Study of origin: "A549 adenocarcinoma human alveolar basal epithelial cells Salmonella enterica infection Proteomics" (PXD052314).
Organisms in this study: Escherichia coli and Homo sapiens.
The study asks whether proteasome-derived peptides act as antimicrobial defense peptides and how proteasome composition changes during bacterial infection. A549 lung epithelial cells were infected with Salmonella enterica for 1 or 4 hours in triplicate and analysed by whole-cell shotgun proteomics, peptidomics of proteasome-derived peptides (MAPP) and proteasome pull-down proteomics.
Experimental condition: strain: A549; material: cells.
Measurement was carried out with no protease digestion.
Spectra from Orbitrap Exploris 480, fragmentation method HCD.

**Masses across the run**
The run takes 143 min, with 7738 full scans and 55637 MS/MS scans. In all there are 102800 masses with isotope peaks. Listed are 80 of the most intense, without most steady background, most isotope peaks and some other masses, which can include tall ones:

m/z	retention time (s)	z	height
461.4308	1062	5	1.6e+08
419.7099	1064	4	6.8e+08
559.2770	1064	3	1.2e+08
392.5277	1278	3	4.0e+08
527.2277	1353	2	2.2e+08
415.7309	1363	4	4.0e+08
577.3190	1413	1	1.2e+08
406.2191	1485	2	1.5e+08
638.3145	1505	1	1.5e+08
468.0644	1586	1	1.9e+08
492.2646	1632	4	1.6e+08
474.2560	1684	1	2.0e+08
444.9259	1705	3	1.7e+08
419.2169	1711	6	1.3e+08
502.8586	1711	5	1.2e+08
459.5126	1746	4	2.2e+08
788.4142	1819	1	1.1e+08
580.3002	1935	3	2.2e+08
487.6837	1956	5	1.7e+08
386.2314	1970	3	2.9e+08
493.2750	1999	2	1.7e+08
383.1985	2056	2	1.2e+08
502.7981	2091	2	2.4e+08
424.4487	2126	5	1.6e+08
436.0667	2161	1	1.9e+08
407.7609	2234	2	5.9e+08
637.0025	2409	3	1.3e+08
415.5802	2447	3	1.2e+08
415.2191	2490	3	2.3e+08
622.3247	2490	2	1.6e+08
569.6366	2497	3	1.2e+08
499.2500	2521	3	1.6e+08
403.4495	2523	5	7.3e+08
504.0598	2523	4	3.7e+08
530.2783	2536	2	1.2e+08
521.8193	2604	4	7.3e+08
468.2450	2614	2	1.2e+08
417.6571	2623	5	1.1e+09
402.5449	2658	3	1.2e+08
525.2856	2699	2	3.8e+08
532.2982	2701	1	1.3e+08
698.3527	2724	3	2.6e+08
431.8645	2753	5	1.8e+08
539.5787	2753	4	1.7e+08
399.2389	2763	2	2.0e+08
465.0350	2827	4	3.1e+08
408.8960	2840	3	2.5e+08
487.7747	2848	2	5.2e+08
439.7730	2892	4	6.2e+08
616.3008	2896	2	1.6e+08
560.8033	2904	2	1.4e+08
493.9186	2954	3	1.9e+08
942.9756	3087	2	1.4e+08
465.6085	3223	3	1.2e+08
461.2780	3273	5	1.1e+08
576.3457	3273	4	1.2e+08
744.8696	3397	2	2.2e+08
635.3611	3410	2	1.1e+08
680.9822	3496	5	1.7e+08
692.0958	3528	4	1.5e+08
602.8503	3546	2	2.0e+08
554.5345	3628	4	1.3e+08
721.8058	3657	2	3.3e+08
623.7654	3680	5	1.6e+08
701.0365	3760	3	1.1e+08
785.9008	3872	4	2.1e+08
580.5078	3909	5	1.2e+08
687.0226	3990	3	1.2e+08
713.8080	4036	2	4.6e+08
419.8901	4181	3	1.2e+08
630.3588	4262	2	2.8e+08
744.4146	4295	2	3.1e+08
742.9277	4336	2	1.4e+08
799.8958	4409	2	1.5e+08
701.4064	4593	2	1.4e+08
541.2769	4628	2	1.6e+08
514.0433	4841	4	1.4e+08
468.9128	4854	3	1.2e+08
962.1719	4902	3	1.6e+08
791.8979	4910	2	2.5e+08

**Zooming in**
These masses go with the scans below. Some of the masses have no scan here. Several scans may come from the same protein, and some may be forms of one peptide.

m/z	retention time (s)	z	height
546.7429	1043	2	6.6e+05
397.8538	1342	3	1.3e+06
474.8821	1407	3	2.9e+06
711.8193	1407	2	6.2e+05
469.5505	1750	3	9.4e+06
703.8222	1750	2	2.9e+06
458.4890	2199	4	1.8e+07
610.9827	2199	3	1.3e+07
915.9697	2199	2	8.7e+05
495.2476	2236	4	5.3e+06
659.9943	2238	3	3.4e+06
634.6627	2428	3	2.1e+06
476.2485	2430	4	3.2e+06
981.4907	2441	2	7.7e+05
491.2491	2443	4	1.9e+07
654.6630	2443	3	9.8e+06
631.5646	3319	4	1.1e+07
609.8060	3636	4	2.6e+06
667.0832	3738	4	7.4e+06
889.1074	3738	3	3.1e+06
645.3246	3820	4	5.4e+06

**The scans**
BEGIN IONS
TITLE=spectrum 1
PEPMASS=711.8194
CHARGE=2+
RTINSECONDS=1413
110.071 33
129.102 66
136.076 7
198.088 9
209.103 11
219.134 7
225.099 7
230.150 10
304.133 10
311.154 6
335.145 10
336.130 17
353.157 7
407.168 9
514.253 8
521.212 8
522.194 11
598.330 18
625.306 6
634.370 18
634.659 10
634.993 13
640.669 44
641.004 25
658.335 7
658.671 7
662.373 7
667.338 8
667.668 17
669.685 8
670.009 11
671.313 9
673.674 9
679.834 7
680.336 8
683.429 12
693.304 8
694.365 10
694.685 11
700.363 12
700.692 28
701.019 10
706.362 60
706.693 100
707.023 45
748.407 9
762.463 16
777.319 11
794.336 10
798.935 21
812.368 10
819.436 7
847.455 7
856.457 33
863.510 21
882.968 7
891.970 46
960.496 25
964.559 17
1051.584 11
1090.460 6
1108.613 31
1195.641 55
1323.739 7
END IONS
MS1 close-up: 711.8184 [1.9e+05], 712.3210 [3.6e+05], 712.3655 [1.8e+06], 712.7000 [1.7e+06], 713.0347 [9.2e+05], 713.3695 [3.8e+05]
Peak identities: 110.071 immonium H | 136.076 immonium Y | 219.134 y2 | 304.133 b3 | 812.368 b7 | 1090.460 b9
Plausible peptides:
#1 M[Oxidation]GVNHEKYDNSL (90%)
Source protein: Glyceraldehyde-3-phosphate dehydrogenase (GAPDH, P04406)
Likely also present: QSHADTATKSGSTTKNRFVV, 3+, precursor 712.37. Ions: 353.157 b3 | 634.370 y5 | 762.463 y6 | 863.510 y7 | 964.559 y8 | 1051.584 y9 | 1108.613 y10 | 1195.641 y11 | 1323.739 y12

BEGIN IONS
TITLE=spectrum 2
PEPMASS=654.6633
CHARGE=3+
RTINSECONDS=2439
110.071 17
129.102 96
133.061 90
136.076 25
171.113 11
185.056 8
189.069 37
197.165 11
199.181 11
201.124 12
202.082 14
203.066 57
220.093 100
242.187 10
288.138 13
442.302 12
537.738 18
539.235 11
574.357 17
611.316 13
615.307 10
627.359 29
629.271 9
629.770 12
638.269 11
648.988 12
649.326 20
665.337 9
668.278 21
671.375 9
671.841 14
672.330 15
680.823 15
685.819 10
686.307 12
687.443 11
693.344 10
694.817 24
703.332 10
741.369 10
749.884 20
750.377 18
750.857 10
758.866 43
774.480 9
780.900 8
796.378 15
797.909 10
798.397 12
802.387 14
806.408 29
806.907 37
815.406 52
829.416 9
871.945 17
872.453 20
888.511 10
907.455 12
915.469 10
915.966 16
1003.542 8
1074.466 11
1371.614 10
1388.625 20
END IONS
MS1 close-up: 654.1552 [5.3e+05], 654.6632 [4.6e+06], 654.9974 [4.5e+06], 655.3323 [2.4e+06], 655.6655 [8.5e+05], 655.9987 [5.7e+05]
Peak identities: 110.071 immonium H | 133.061 y1 | 136.076 immonium Y | 189.069 b2 | 201.124 SL internal | 202.082 y2-18 | 203.066 y2-17 | 220.093 y2 | 242.187 LK internal | 288.138 b3 | 442.302 SLKI internal | 537.738 b9^2+ | 539.235 b5 | 574.357 y5 | 629.271 b11-18^2+ | 629.770 b11-18^2+ isotope | 638.269 b11^2+ | 648.988 p-17^3+ | 649.326 p-17^3+ isotope | 668.278 b6 | 685.819 b12-18^2+ | 686.307 b12-17^2+ | 687.443 y6 | 694.817 b12^2+ | 758.866 b13^2+ | 774.480 y7 | 780.900 y13^2+ | 796.378 b7 | 806.408 b14-18^2+ | 806.907 b14-18^2+ isotope | 815.406 b14^2+ | 829.416 y14-17^2+ | 871.945 b15^2+ | 872.453 b15^2+ isotope | 888.511 y8 | 907.455 y16-17^2+ | 915.469 b16^2+ | 915.966 y16^2+ | 1003.542 y9 | 1074.466 b9 | 1371.614 b12-17 | 1388.625 b12
Plausible peptides:
#1 MGVNHEKYDNSLKIISN (99%)
Source protein: Glyceraldehyde-3-phosphate dehydrogenase (GAPDH, P04406)

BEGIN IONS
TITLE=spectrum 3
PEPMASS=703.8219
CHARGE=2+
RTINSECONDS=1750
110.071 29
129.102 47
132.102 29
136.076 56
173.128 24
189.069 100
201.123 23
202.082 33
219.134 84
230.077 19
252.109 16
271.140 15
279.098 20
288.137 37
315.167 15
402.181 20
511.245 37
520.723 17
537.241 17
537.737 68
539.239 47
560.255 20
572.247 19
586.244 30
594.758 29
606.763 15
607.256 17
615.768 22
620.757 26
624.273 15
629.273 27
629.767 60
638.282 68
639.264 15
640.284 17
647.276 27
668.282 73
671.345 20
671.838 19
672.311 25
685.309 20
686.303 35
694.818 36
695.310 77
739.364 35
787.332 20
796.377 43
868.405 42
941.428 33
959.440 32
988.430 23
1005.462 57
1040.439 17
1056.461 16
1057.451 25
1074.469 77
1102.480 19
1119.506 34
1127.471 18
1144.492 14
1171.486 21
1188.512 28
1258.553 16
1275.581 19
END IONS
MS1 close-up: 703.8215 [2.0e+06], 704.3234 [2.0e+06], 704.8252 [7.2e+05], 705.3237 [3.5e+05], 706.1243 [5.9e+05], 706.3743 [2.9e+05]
Compared with scan 1, this peptide measures about 15.99 Da lighter. The peaks in common include that scan's y2. Moved by the same mass: scan 1's b3 to 288.137, b7 to 796.377, b9 to 1074.469.
Peak identities: 110.071 immonium H | 132.102 y1 | 136.076 immonium Y | 189.069 b2 | 201.123 y2-18 | 202.082 NS internal | 219.134 y2 | 230.077 DN internal | 252.109 NH internal | 271.140 GVN internal | 279.098 YD internal | 288.137 b3 | 315.167 y3-18 | 402.181 b4 | 511.245 a5 | 537.737 b9^2+ | 539.239 b5 | 560.255 y9^2+ | 586.244 b10-17^2+ | 594.758 b10^2+ | 629.273 b11-18^2+ | 629.767 b11-17^2+ | 640.284 a6 | 668.282 b6 | 694.818 p-18^2+ | 695.310 p-17^2+ | 739.364 y6 | 796.377 b7 | 868.405 y7 | 941.428 b8-18 | 959.440 b8 | 988.430 y8-17 | 1005.462 y8 | 1056.461 b9-18 | 1057.451 b9-17 | 1074.469 b9 | 1102.480 y9-17 | 1119.506 y9 | 1171.486 b10-17 | 1188.512 b10
Plausible peptides:
#1 MGVNHEKYDNSL (99%)
Source protein: Glyceraldehyde-3-phosphate dehydrogenase (GAPDH, P04406)

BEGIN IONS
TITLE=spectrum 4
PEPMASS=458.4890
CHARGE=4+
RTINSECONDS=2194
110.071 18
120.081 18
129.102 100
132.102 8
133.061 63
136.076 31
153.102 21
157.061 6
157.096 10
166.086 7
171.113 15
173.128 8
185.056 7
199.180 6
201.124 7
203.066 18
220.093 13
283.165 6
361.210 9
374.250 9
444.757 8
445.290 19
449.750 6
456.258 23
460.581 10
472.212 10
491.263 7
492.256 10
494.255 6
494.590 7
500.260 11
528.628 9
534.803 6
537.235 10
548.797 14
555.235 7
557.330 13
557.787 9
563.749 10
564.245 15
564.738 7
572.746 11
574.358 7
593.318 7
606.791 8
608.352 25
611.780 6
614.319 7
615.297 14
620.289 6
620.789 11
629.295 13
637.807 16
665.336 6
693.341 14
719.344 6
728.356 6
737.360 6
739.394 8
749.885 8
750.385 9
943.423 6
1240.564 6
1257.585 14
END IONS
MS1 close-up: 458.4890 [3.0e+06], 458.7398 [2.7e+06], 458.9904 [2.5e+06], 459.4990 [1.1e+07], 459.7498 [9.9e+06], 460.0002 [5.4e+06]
Compared with scan 2, the neutral mass is about 131.04 Da lighter. The peaks in common include that scan's y1, y2 and y5. Moved by the same mass, divided by the ion's charge: scan 2's b3 to 157.096 (b2 here), b6 to 537.235 (b5 here), b7 to 665.336 (b6 here), b9 to 943.423 (b8 here), b9^2+ to 472.212 (b8^2+ here).
Peak identities: 110.071 immonium H | 129.102 a2 | 133.061 y1 | 136.076 immonium Y | 157.096 b2 | 173.128 SL-28 internal | 201.124 SL internal | 203.066 y2-17 | 220.093 y2 | 444.757 y8^2+ | 472.212 b8^2+ | 500.260 b13^3+ | 537.235 b5 | 557.330 y5-17 | 563.749 b10-18^2+ | 564.245 b10-17^2+ | 572.746 b10^2+ | 574.358 y5 | 620.289 b11-18^2+ | 620.789 b11-17^2+ | 629.295 b11^2+ | 665.336 b6 | 693.341 b12^2+ | 749.885 b13^2+ | 750.385 b13^2+ isotope | 943.423 b8 | 1240.564 b11-17 | 1257.585 b11
Plausible peptides:
#1 GVNHEKYDNSLKIISN (99%)
Source protein: Glyceraldehyde-3-phosphate dehydrogenase (GAPDH, P04406)

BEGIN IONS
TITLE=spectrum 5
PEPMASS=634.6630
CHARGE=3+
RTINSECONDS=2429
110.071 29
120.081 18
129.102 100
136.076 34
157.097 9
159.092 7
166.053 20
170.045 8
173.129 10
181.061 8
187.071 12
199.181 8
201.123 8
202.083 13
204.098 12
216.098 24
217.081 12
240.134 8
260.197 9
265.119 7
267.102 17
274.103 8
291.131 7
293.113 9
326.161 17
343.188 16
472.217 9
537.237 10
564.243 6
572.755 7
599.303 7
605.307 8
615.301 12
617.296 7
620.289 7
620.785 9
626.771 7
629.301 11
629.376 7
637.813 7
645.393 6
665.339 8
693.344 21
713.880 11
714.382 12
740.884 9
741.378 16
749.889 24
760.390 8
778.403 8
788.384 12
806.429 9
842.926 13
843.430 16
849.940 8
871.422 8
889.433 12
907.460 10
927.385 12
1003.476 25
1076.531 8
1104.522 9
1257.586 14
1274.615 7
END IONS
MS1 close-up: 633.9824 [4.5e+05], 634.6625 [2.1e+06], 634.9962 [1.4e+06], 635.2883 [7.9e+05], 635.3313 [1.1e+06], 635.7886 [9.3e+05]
Relative to scan 4, the neutral mass is about 71.04 Da heavier. Shared peaks include that scan's b5, b6, b8^2+, b10^2+, b11, b11^2+, b12^2+ and b13^2+. Moved by the same mass: scan 4's y1 to 204.098 (y2 here), y2 to 291.131 (y3 here), y5 to 645.393 (y6 here).
Peak identities: 110.071 immonium H | 129.102 a2 | 136.076 immonium Y | 157.097 b2 | 173.129 SL-28 internal | 187.071 y2-17 | 201.123 SL internal | 202.083 NS internal | 204.098 y2 | 274.103 y3-17 | 291.131 y3 | 472.217 b8^2+ | 537.237 b5 | 564.243 b10-17^2+ | 572.755 b10^2+ | 620.289 b11-18^2+ | 620.785 b11-17^2+ | 629.301 b11^2+ | 645.393 y6 | 665.339 b6 | 693.344 b12^2+ | 740.884 b13-18^2+ | 741.378 b13-17^2+ | 749.889 b13^2+ | 806.429 b14^2+ | 849.940 b15^2+ | 1257.586 b11
Plausible peptides:
#1 GVNHEKYDNSLKIISNA (99%)
Source protein: Glyceraldehyde-3-phosphate dehydrogenase (GAPDH, P04406)

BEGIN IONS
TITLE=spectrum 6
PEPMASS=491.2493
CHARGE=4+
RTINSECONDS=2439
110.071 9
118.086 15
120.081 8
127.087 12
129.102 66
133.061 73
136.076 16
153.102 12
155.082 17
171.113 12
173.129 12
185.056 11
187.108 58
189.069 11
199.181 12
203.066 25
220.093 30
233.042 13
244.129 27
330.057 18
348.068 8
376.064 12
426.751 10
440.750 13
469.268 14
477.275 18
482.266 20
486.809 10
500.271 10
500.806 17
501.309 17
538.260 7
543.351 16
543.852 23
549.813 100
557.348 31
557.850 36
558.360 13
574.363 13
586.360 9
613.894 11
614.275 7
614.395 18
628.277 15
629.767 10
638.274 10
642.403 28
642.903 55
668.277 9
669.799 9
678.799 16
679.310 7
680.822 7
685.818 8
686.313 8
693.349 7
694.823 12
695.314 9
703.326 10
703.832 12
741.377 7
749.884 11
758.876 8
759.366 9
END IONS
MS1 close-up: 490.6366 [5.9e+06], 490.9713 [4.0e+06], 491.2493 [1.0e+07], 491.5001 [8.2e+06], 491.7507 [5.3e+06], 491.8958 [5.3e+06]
Same neutral mass as scan 2, in a different charge state and at about the same time. Recurring here: that scan's b2, b6, b11^2+, b12^2+, b13^2+, y1, y2 and y5.
Peak identities: 110.071 immonium H | 133.061 y1 | 136.076 immonium Y | 189.069 b2 | 203.066 y2-17 | 220.093 y2 | 574.363 y5 | 629.767 b11-17^2+ | 638.274 b11^2+ | 668.277 b6 | 685.818 b12-18^2+ | 686.313 b12-17^2+ | 694.823 b12^2+ | 758.876 b13^2+
Plausible peptides:
#1 MGVNHEKYDNSLKIISN (90%)
Source protein: Glyceraldehyde-3-phosphate dehydrogenase (GAPDH, P04406)

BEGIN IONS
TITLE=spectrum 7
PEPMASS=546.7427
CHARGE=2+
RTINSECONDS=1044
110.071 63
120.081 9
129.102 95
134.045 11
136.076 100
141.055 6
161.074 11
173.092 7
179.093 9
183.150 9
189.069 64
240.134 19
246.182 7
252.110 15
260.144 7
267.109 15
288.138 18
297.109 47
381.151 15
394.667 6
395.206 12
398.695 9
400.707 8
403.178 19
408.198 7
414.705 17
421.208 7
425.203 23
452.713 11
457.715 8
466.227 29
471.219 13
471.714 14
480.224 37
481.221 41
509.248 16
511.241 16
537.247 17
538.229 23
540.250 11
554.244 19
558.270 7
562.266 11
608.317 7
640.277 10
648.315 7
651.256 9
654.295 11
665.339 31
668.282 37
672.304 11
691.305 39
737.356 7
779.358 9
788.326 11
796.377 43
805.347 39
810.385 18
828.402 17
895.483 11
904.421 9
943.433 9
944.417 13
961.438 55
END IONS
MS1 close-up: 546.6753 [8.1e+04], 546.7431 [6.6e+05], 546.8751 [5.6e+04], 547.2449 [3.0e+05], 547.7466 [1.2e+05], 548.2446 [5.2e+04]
Relative to scan 3, the neutral mass is about 314.16 Da lighter. Recurring here: that scan's b2, b3, b6 and b7. Shifted by that mass, divided by the ion's charge: that scan's y6 to 425.203 (y3 here), y7 to 554.244 (y4 here), y8 to 691.305 (y5 here), y9 to 805.347 (y6 here), y9^2+ to 403.178 (y6^2+ here).
Peak identities: 110.071 immonium H | 134.045 y1 | 136.076 immonium Y | 161.074 a2 | 189.069 b2 | 252.110 NH internal | 260.144 a3 | 267.109 HE internal | 288.138 b3 | 297.109 y2 | 381.151 NHE internal | 394.667 y6-17^2+ | 395.206 HEK internal | 398.695 b7^2+ | 403.178 y6^2+ | 408.198 GVNH internal | 421.208 EKY internal | 425.203 y3 | 452.713 y7^2+ | 471.219 b8-18^2+ | 471.714 b8-17^2+ | 480.224 b8^2+ | 481.221 y8^2+ | 509.248 NHEK internal | 538.229 p-17^2+ | 554.244 y4 | 558.270 HEKY internal | 651.256 b6-17 | 668.282 b6 | 691.305 y5 | 779.358 b7-17 | 788.326 y6-17 | 796.377 b7 | 805.347 y6 | 904.421 y7 | 943.433 y8-18 | 944.417 y8-17 | 961.438 y8
Plausible peptides:
#1 MGVNHEKYD (99%)
Source protein: Glyceraldehyde-3-phosphate dehydrogenase (GAPDH, P04406)

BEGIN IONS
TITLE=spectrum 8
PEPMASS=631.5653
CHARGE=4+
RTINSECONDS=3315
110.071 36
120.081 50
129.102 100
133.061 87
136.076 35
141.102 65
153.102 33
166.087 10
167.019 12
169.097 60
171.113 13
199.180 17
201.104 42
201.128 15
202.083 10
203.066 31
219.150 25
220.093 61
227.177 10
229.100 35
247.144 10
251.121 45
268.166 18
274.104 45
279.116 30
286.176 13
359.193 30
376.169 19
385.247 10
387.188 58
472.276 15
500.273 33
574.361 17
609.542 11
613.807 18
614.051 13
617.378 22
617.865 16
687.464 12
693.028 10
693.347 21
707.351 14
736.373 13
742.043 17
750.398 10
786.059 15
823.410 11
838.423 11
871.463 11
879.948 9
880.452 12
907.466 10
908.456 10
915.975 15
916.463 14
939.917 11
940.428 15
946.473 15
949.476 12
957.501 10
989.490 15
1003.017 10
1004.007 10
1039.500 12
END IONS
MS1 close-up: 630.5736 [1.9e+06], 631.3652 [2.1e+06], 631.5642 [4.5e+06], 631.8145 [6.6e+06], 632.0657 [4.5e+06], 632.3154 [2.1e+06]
Compared with scan 6, the neutral mass is about 561.26 Da heavier. Recurring here: that scan's y1, y2 and y5. Moved by the same mass, divided by the ion's charge: scan 6's b13^2+ to 1039.500 (b18^2+ here).
Peak identities: 110.071 immonium H | 120.081 immonium F | 133.061 y1 | 136.076 immonium Y | 141.102 a2 | 169.097 b2 | 202.083 y2-18 | 203.066 y2-17 | 220.093 y2 | 376.169 PMF internal | 574.361 y5 | 613.807 y21^4+ | 693.028 y18^3+ | 742.043 y19^3+ | 907.466 y16-17^2+ | 915.975 y16^2+ | 989.490 y17^2+ | 1039.500 b18^2+
Plausible peptides:
#1 APMFVM[Oxidation]GVNHEKYDNSLKIISN (80%)
#2 APM[Oxidation]FVMGVNHEKYDNSLKIISN (10%)
The fragments leave the site open.
Source protein: Glyceraldehyde-3-phosphate dehydrogenase (GAPDH, P04406)

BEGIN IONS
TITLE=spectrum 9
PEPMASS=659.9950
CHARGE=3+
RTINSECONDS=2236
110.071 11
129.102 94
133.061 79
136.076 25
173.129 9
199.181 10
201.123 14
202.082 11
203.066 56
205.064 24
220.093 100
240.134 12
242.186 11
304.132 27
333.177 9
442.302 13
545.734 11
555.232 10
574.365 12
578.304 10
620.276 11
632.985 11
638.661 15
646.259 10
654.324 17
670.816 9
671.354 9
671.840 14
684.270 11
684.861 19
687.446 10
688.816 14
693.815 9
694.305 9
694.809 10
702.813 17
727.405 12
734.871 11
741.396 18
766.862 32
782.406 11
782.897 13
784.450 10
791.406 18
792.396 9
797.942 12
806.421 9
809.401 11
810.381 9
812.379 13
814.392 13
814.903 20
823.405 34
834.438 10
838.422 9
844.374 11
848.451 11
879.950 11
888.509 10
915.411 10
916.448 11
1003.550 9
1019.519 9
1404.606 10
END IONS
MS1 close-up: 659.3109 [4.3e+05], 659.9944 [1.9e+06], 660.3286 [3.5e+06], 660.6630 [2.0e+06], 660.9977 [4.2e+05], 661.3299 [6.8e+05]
Against scan 6, this peptide measures about 16.00 Da heavier. The peaks in common include that scan's y1, y2 and y5. Moved by the same mass, divided by the ion's charge: that scan's b2 to 205.064, b6 to 684.270, b12^2+ to 702.813, b13^2+ to 766.862.
Peak identities: 110.071 immonium H | 133.061 y1 | 136.076 immonium Y | 173.129 SL-28 internal | 201.123 SL internal | 202.082 y2-18 | 203.066 y2-17 | 205.064 b2 | 220.093 y2 | 240.134 b3-64 | 242.186 LK internal | 304.132 b3 | 333.177 y3 | 442.302 SLKI internal | 545.734 b9^2+ | 555.232 b5 | 574.365 y5 | 620.276 b6-64 | 638.661 p-64^3+ | 654.324 p-17^3+ | 684.270 b6 | 687.446 y6 | 693.815 b12-18^2+ | 694.305 b12-17^2+ | 694.809 b12-17^2+ isotope | 702.813 b12^2+ | 766.862 b13^2+ | 812.379 b7 | 814.392 b14-18^2+ | 814.903 b14-17^2+ | 823.405 b14^2+ | 879.950 b15^2+ | 888.509 y8 | 1003.550 y9 | 1404.606 b12
Plausible peptides:
#1 M[Oxidation]GVNHEKYDNSLKIISN (99%)
Source protein: Glyceraldehyde-3-phosphate dehydrogenase (GAPDH, P04406)

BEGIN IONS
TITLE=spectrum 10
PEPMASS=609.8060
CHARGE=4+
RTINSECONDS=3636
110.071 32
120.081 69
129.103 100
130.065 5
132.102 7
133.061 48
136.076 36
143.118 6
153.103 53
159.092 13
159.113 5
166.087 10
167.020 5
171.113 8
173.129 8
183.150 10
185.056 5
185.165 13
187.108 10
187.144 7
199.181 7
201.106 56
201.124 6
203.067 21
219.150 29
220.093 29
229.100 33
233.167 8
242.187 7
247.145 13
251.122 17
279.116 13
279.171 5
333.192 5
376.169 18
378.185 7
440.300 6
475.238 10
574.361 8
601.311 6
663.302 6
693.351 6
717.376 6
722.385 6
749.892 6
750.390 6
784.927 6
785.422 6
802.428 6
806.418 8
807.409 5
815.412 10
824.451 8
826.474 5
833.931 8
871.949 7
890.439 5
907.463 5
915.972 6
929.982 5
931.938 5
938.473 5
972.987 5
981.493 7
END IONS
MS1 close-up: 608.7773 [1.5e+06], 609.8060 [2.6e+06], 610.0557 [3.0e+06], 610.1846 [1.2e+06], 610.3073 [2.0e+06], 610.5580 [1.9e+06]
Against scan 6, this peptide measures about 474.23 Da heavier. Shared peaks include that scan's y1, y2 and y5. Moved by the same mass, divided by the ion's charge: that scan's b2 to 663.302 (b6 here), b12^2+ to 931.938 (b16^2+ here).
Peak identities: 110.071 immonium H | 120.081 immonium F | 133.061 y1 | 136.076 immonium Y | 173.129 SL-28 internal | 201.106 a2 | 201.124 SL internal | 203.067 y2-17 | 219.150 FV-28 internal | 220.093 y2 | 229.100 b2 | 242.187 LK internal | 247.145 FV internal | 251.122 MF-28 internal | 279.116 MF internal | 279.171 y5-17^2+ | 376.169 b3 | 378.185 MFV internal | 475.238 b4 | 574.361 y5 | 663.302 b6 | 907.463 y16-17^2+ | 915.972 y16^2+ | 931.938 b16^2+ | 972.987 y17-17^2+ | 981.493 y17^2+
Plausible peptides:
#1 PMFVMGVNHEKYDNSLKIISN (90%)
Source protein: Glyceraldehyde-3-phosphate dehydrogenase (GAPDH, P04406)

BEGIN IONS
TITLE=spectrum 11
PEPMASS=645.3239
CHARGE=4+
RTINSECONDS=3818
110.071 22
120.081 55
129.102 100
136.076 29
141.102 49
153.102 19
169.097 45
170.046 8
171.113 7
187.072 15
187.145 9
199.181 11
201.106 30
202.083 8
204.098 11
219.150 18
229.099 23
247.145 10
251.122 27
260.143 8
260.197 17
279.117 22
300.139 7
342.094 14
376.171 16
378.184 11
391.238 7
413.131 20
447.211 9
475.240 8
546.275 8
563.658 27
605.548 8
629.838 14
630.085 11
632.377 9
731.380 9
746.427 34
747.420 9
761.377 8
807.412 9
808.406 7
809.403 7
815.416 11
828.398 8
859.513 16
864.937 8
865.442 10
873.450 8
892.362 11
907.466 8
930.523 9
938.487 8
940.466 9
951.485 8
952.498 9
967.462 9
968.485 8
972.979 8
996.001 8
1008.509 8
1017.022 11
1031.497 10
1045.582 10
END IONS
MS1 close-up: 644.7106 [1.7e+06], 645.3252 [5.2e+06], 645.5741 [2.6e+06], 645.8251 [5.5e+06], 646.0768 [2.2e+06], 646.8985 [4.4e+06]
Relative to scan 5, the neutral mass is about 676.30 Da heavier. Recurring here: that scan's y2. Shifted by that mass, divided by the ion's charge: that scan's b11^2+ to 967.462 (b17^2+ here), b12^2+ to 1031.497 (b18^2+ here).
Peak identities: 110.071 immonium H | 120.081 immonium F | 136.076 immonium Y | 141.102 a2 | 169.097 b2 | 187.072 y2-17 | 204.098 y2 | 300.139 b3 | 376.171 PMF internal | 378.184 MFV internal | 447.211 b4 | 475.240 PMFV internal | 546.275 b5 | 807.412 y14-18^2+ | 864.937 y15-17^2+ | 865.442 y15-17^2+ isotope | 873.450 y15^2+ | 951.485 y17^2+ | 967.462 b17^2+ | 1008.509 y18-17^2+ | 1017.022 y18^2+ | 1031.497 b18^2+
Plausible peptides:
#1 APMFVMGVNHEKYDNSLKIISNA (90%)
Source protein: Glyceraldehyde-3-phosphate dehydrogenase (GAPDH, P04406)

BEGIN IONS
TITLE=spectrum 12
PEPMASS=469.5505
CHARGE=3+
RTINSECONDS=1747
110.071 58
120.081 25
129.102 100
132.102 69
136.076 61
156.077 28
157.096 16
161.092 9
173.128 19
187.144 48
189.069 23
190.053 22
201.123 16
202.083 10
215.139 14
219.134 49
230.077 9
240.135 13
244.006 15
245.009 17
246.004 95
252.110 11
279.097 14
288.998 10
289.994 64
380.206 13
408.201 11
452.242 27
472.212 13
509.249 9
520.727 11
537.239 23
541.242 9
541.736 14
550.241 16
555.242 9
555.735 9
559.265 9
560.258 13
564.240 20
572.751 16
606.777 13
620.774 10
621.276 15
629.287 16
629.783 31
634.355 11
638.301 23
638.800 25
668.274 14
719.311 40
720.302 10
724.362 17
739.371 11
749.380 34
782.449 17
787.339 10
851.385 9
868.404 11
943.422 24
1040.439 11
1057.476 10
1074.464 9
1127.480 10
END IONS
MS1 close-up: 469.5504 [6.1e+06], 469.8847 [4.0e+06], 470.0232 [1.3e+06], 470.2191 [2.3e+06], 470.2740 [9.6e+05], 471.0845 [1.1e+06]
The same neutral mass as scan 3, in a different charge state and at about the same time. Shared peaks include that scan's b2, b6, b9, y1, y2, y7 and y9^2+.
Peak identities: 110.071 immonium H | 132.102 y1 | 136.076 immonium Y | 189.069 b2 | 201.123 y2-18 | 219.134 y2 | 408.201 GVNH internal | 509.249 NHEK internal | 560.258 y9^2+ | 629.783 y11-17^2+ | 638.301 y11^2+ | 638.800 y11^2+ isotope | 668.274 b6 | 851.385 y7-17 | 868.404 y7 | 1074.464 b9
Plausible peptides:
#1 MGVNHEKYDNSL (99%)
Source protein: Glyceraldehyde-3-phosphate dehydrogenase (GAPDH, P04406)

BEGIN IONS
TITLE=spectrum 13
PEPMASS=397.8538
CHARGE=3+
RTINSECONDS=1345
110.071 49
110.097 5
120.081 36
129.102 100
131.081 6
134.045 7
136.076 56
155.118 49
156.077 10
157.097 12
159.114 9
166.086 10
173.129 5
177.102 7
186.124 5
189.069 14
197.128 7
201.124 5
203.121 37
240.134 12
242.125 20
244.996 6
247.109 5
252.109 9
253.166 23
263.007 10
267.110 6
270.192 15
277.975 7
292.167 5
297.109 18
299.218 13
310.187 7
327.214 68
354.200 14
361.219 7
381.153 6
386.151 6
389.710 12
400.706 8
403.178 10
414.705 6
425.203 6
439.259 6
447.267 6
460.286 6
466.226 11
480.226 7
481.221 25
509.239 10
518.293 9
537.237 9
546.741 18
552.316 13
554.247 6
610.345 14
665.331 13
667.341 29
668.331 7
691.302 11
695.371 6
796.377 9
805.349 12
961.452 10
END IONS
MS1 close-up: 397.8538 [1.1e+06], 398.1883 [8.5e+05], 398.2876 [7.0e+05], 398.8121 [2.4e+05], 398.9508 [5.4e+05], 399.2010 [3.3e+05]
Against scan 7, this peptide measures about 99.07 Da heavier. Shared peaks include that scan's y1, y2, y3, y4, y5, y6, y6^2+ and y8^2+.
Peak identities: 110.071 immonium H | 134.045 y1 | 136.076 immonium Y | 203.121 a2 | 297.109 y2 | 381.153 NHE internal | 403.178 y6^2+ | 425.203 y3 | 481.221 y8^2+ | 546.741 y9^2+ | 554.247 y4 | 691.302 y5 | 805.349 y6
Plausible peptides:
#1 VMGVNHEKYD (99%)
Source protein: Glyceraldehyde-3-phosphate dehydrogenase (GAPDH, P04406)

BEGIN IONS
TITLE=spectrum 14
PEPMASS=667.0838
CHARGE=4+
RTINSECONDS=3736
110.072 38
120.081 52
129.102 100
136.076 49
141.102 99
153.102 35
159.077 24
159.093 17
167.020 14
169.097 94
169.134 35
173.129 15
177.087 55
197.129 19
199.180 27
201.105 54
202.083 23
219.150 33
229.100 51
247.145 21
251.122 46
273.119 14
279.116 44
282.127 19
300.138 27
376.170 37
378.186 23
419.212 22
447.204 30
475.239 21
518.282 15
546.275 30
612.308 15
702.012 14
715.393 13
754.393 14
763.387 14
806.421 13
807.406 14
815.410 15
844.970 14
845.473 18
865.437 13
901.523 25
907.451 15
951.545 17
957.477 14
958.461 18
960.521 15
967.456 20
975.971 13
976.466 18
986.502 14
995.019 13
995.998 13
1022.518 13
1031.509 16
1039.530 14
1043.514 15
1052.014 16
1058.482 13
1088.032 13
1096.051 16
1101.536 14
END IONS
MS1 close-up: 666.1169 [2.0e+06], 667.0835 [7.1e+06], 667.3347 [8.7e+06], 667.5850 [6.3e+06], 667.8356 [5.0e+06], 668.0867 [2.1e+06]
Against scan 11, this peptide measures about 87.04 Da heavier. The peaks in common include scan 11's b2, b3, b4, b5, b17^2+ and b18^2+. Moved by the same mass, divided by the ion's charge: that scan's y17^2+ to 995.019 (y18^2+ here).
Peak identities: 110.072 immonium H | 120.081 immonium F | 136.076 immonium Y | 141.102 a2 | 159.077 y2-18 | 169.097 b2 | 177.087 y2 | 201.105 PM-28 internal | 202.083 NS internal | 219.150 FV-28 internal | 229.100 PM internal | 247.145 FV internal | 251.122 MF-28 internal | 273.119 y3-18 | 279.116 MF internal | 282.127 b3-18 | 300.138 b3 | 376.170 PMF internal | 378.186 MFV internal | 419.212 a4 | 447.204 b4 | 475.239 PMFV internal | 518.282 a5 | 546.275 b5 | 715.393 y7-17 | 763.387 b20^3+ | 815.410 b8-18 | 865.437 y23^3+ | 957.477 y17-18^2+ | 958.461 b17-18^2+ | 967.456 b17^2+ | 986.502 y18-17^2+ | 995.019 y18^2+ | 1031.509 b18^2+ | 1052.014 y19-17^2+ | 1088.032 b19^2+ | 1101.536 y20-17^2+
Plausible peptides:
#1 APMFVMGVNHEKYDNSLKIISNAS (90%)
Source protein: Glyceraldehyde-3-phosphate dehydrogenase (GAPDH, P04406)

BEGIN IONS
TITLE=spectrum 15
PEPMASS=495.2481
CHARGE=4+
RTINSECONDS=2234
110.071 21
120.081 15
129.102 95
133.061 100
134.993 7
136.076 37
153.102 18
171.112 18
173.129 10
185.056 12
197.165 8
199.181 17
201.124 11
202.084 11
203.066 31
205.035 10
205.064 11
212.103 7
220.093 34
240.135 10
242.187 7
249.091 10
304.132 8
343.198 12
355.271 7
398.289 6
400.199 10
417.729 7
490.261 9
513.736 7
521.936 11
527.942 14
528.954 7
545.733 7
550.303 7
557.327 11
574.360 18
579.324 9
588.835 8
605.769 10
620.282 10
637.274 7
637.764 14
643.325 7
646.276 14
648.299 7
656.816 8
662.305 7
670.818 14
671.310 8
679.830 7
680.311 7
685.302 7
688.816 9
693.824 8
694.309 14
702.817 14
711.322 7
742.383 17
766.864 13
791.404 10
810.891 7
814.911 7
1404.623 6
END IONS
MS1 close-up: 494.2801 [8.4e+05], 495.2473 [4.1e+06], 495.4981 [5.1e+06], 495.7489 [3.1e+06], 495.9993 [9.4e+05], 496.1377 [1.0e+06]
Same neutral mass as scan 9, in a different charge state and at about the same time. The peaks in common include that scan's b3, b9^2+, b12, b12^2+, b13^2+, y1, y2 and y5.
Peak identities: 110.071 immonium H | 133.061 y1 | 136.076 immonium Y | 173.129 SL-28 internal | 201.124 SL internal | 202.084 y2-18 | 203.066 y2-17 | 205.064 b2 | 220.093 y2 | 240.135 b3-64 | 242.187 LK internal | 304.132 b3 | 355.271 LKI internal | 545.733 b9^2+ | 557.327 y5-17 | 574.360 y5 | 620.282 b6-64 | 637.274 b11-18^2+ | 637.764 b11-17^2+ | 646.276 b11^2+ | 694.309 b12-17^2+ | 702.817 b12^2+ | 766.864 b13^2+ | 1404.623 b12
Plausible peptides:
#1 M[Oxidation]GVNHEKYDNSLKIISN (99%)
Source protein: Glyceraldehyde-3-phosphate dehydrogenase (GAPDH, P04406)

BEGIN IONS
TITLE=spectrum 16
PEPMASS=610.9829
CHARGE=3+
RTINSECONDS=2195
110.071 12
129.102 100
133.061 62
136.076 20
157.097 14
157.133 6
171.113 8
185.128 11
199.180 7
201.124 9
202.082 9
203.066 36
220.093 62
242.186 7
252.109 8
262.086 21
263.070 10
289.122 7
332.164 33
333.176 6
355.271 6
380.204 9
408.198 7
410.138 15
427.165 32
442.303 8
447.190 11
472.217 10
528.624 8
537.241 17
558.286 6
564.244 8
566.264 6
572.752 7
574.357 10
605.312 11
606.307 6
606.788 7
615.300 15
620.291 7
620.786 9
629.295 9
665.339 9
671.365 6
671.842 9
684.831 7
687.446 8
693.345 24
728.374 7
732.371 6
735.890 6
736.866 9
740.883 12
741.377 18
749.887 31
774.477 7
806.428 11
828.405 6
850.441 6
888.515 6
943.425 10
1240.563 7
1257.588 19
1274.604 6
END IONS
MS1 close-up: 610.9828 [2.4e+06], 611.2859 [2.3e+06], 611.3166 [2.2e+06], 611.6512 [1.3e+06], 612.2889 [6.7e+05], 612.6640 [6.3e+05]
The same neutral mass as scan 4, at another charge and at about the same time. Shared peaks include scan 4's b10^2+, b11, b11^2+, b12^2+, b13^2+, y1, y2 and y5.
Peak identities: 110.071 immonium H | 129.102 a2 | 133.061 y1 | 136.076 immonium Y | 157.097 b2 | 201.124 SL internal | 202.082 y2-18 | 203.066 y2-17 | 220.093 y2 | 242.186 LK internal | 252.109 NH internal | 333.176 y3 | 355.271 LKI internal | 380.204 a4 | 408.198 b4 | 442.303 SLKI internal | 472.217 b8^2+ | 537.241 b5 | 564.244 b10-17^2+ | 572.752 b10^2+ | 574.357 y5 | 605.312 p-17^3+ | 620.291 b11-18^2+ | 620.786 b11-17^2+ | 629.295 b11^2+ | 665.339 b6 | 684.831 b12-17^2+ | 687.446 y6 | 693.345 b12^2+ | 740.883 b13-18^2+ | 741.377 b13-17^2+ | 749.887 b13^2+ | 774.477 y7 | 806.428 b14^2+ | 828.405 b7 | 888.515 y8 | 943.425 b8 | 1240.563 b11-17 | 1257.588 b11
Plausible peptides:
#1 GVNHEKYDNSLKIISN (99%)
Source protein: Glyceraldehyde-3-phosphate dehydrogenase (GAPDH, P04406)

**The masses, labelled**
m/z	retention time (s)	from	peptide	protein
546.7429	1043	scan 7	MGVNHEKYD	GAPDH
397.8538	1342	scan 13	VMGVNHEKYD	GAPDH
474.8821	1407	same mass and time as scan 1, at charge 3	M[Oxidation]GVNHEKYDNSL	GAPDH
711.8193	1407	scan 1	M[Oxidation]GVNHEKYDNSL	GAPDH
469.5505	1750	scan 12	MGVNHEKYDNSL	GAPDH
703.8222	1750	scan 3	MGVNHEKYDNSL	GAPDH
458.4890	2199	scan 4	GVNHEKYDNSLKIISN	GAPDH
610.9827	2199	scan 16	GVNHEKYDNSLKIISN	GAPDH
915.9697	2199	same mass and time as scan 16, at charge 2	GVNHEKYDNSLKIISN	GAPDH
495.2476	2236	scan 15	M[Oxidation]GVNHEKYDNSLKIISN	GAPDH
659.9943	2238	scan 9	M[Oxidation]GVNHEKYDNSLKIISN	GAPDH
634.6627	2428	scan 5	GVNHEKYDNSLKIISNA	GAPDH
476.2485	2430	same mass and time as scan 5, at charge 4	GVNHEKYDNSLKIISNA	GAPDH
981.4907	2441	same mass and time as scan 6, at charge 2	MGVNHEKYDNSLKIISN	GAPDH
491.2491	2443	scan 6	MGVNHEKYDNSLKIISN	GAPDH
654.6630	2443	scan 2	MGVNHEKYDNSLKIISN	GAPDH
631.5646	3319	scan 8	APMFVM[Oxidation]GVNHEKYDNSLKIISN (site uncertain)	GAPDH
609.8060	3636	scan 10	PMFVMGVNHEKYDNSLKIISN	GAPDH
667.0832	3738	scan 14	APMFVMGVNHEKYDNSLKIISNAS	GAPDH
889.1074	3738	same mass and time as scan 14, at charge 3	APMFVMGVNHEKYDNSLKIISNAS	GAPDH
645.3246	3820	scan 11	APMFVMGVNHEKYDNSLKIISNA	GAPDH

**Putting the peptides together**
- Scans 1, 2, 3, 4, 5, 6, 7, 8, 9, 10, 11, 12, 13, 14, 15 and 16: 10 peptides of Glyceraldehyde-3-phosphate dehydrogenase (GAPDH, P04406). These scans cover residues 128-151 of its 335 residues.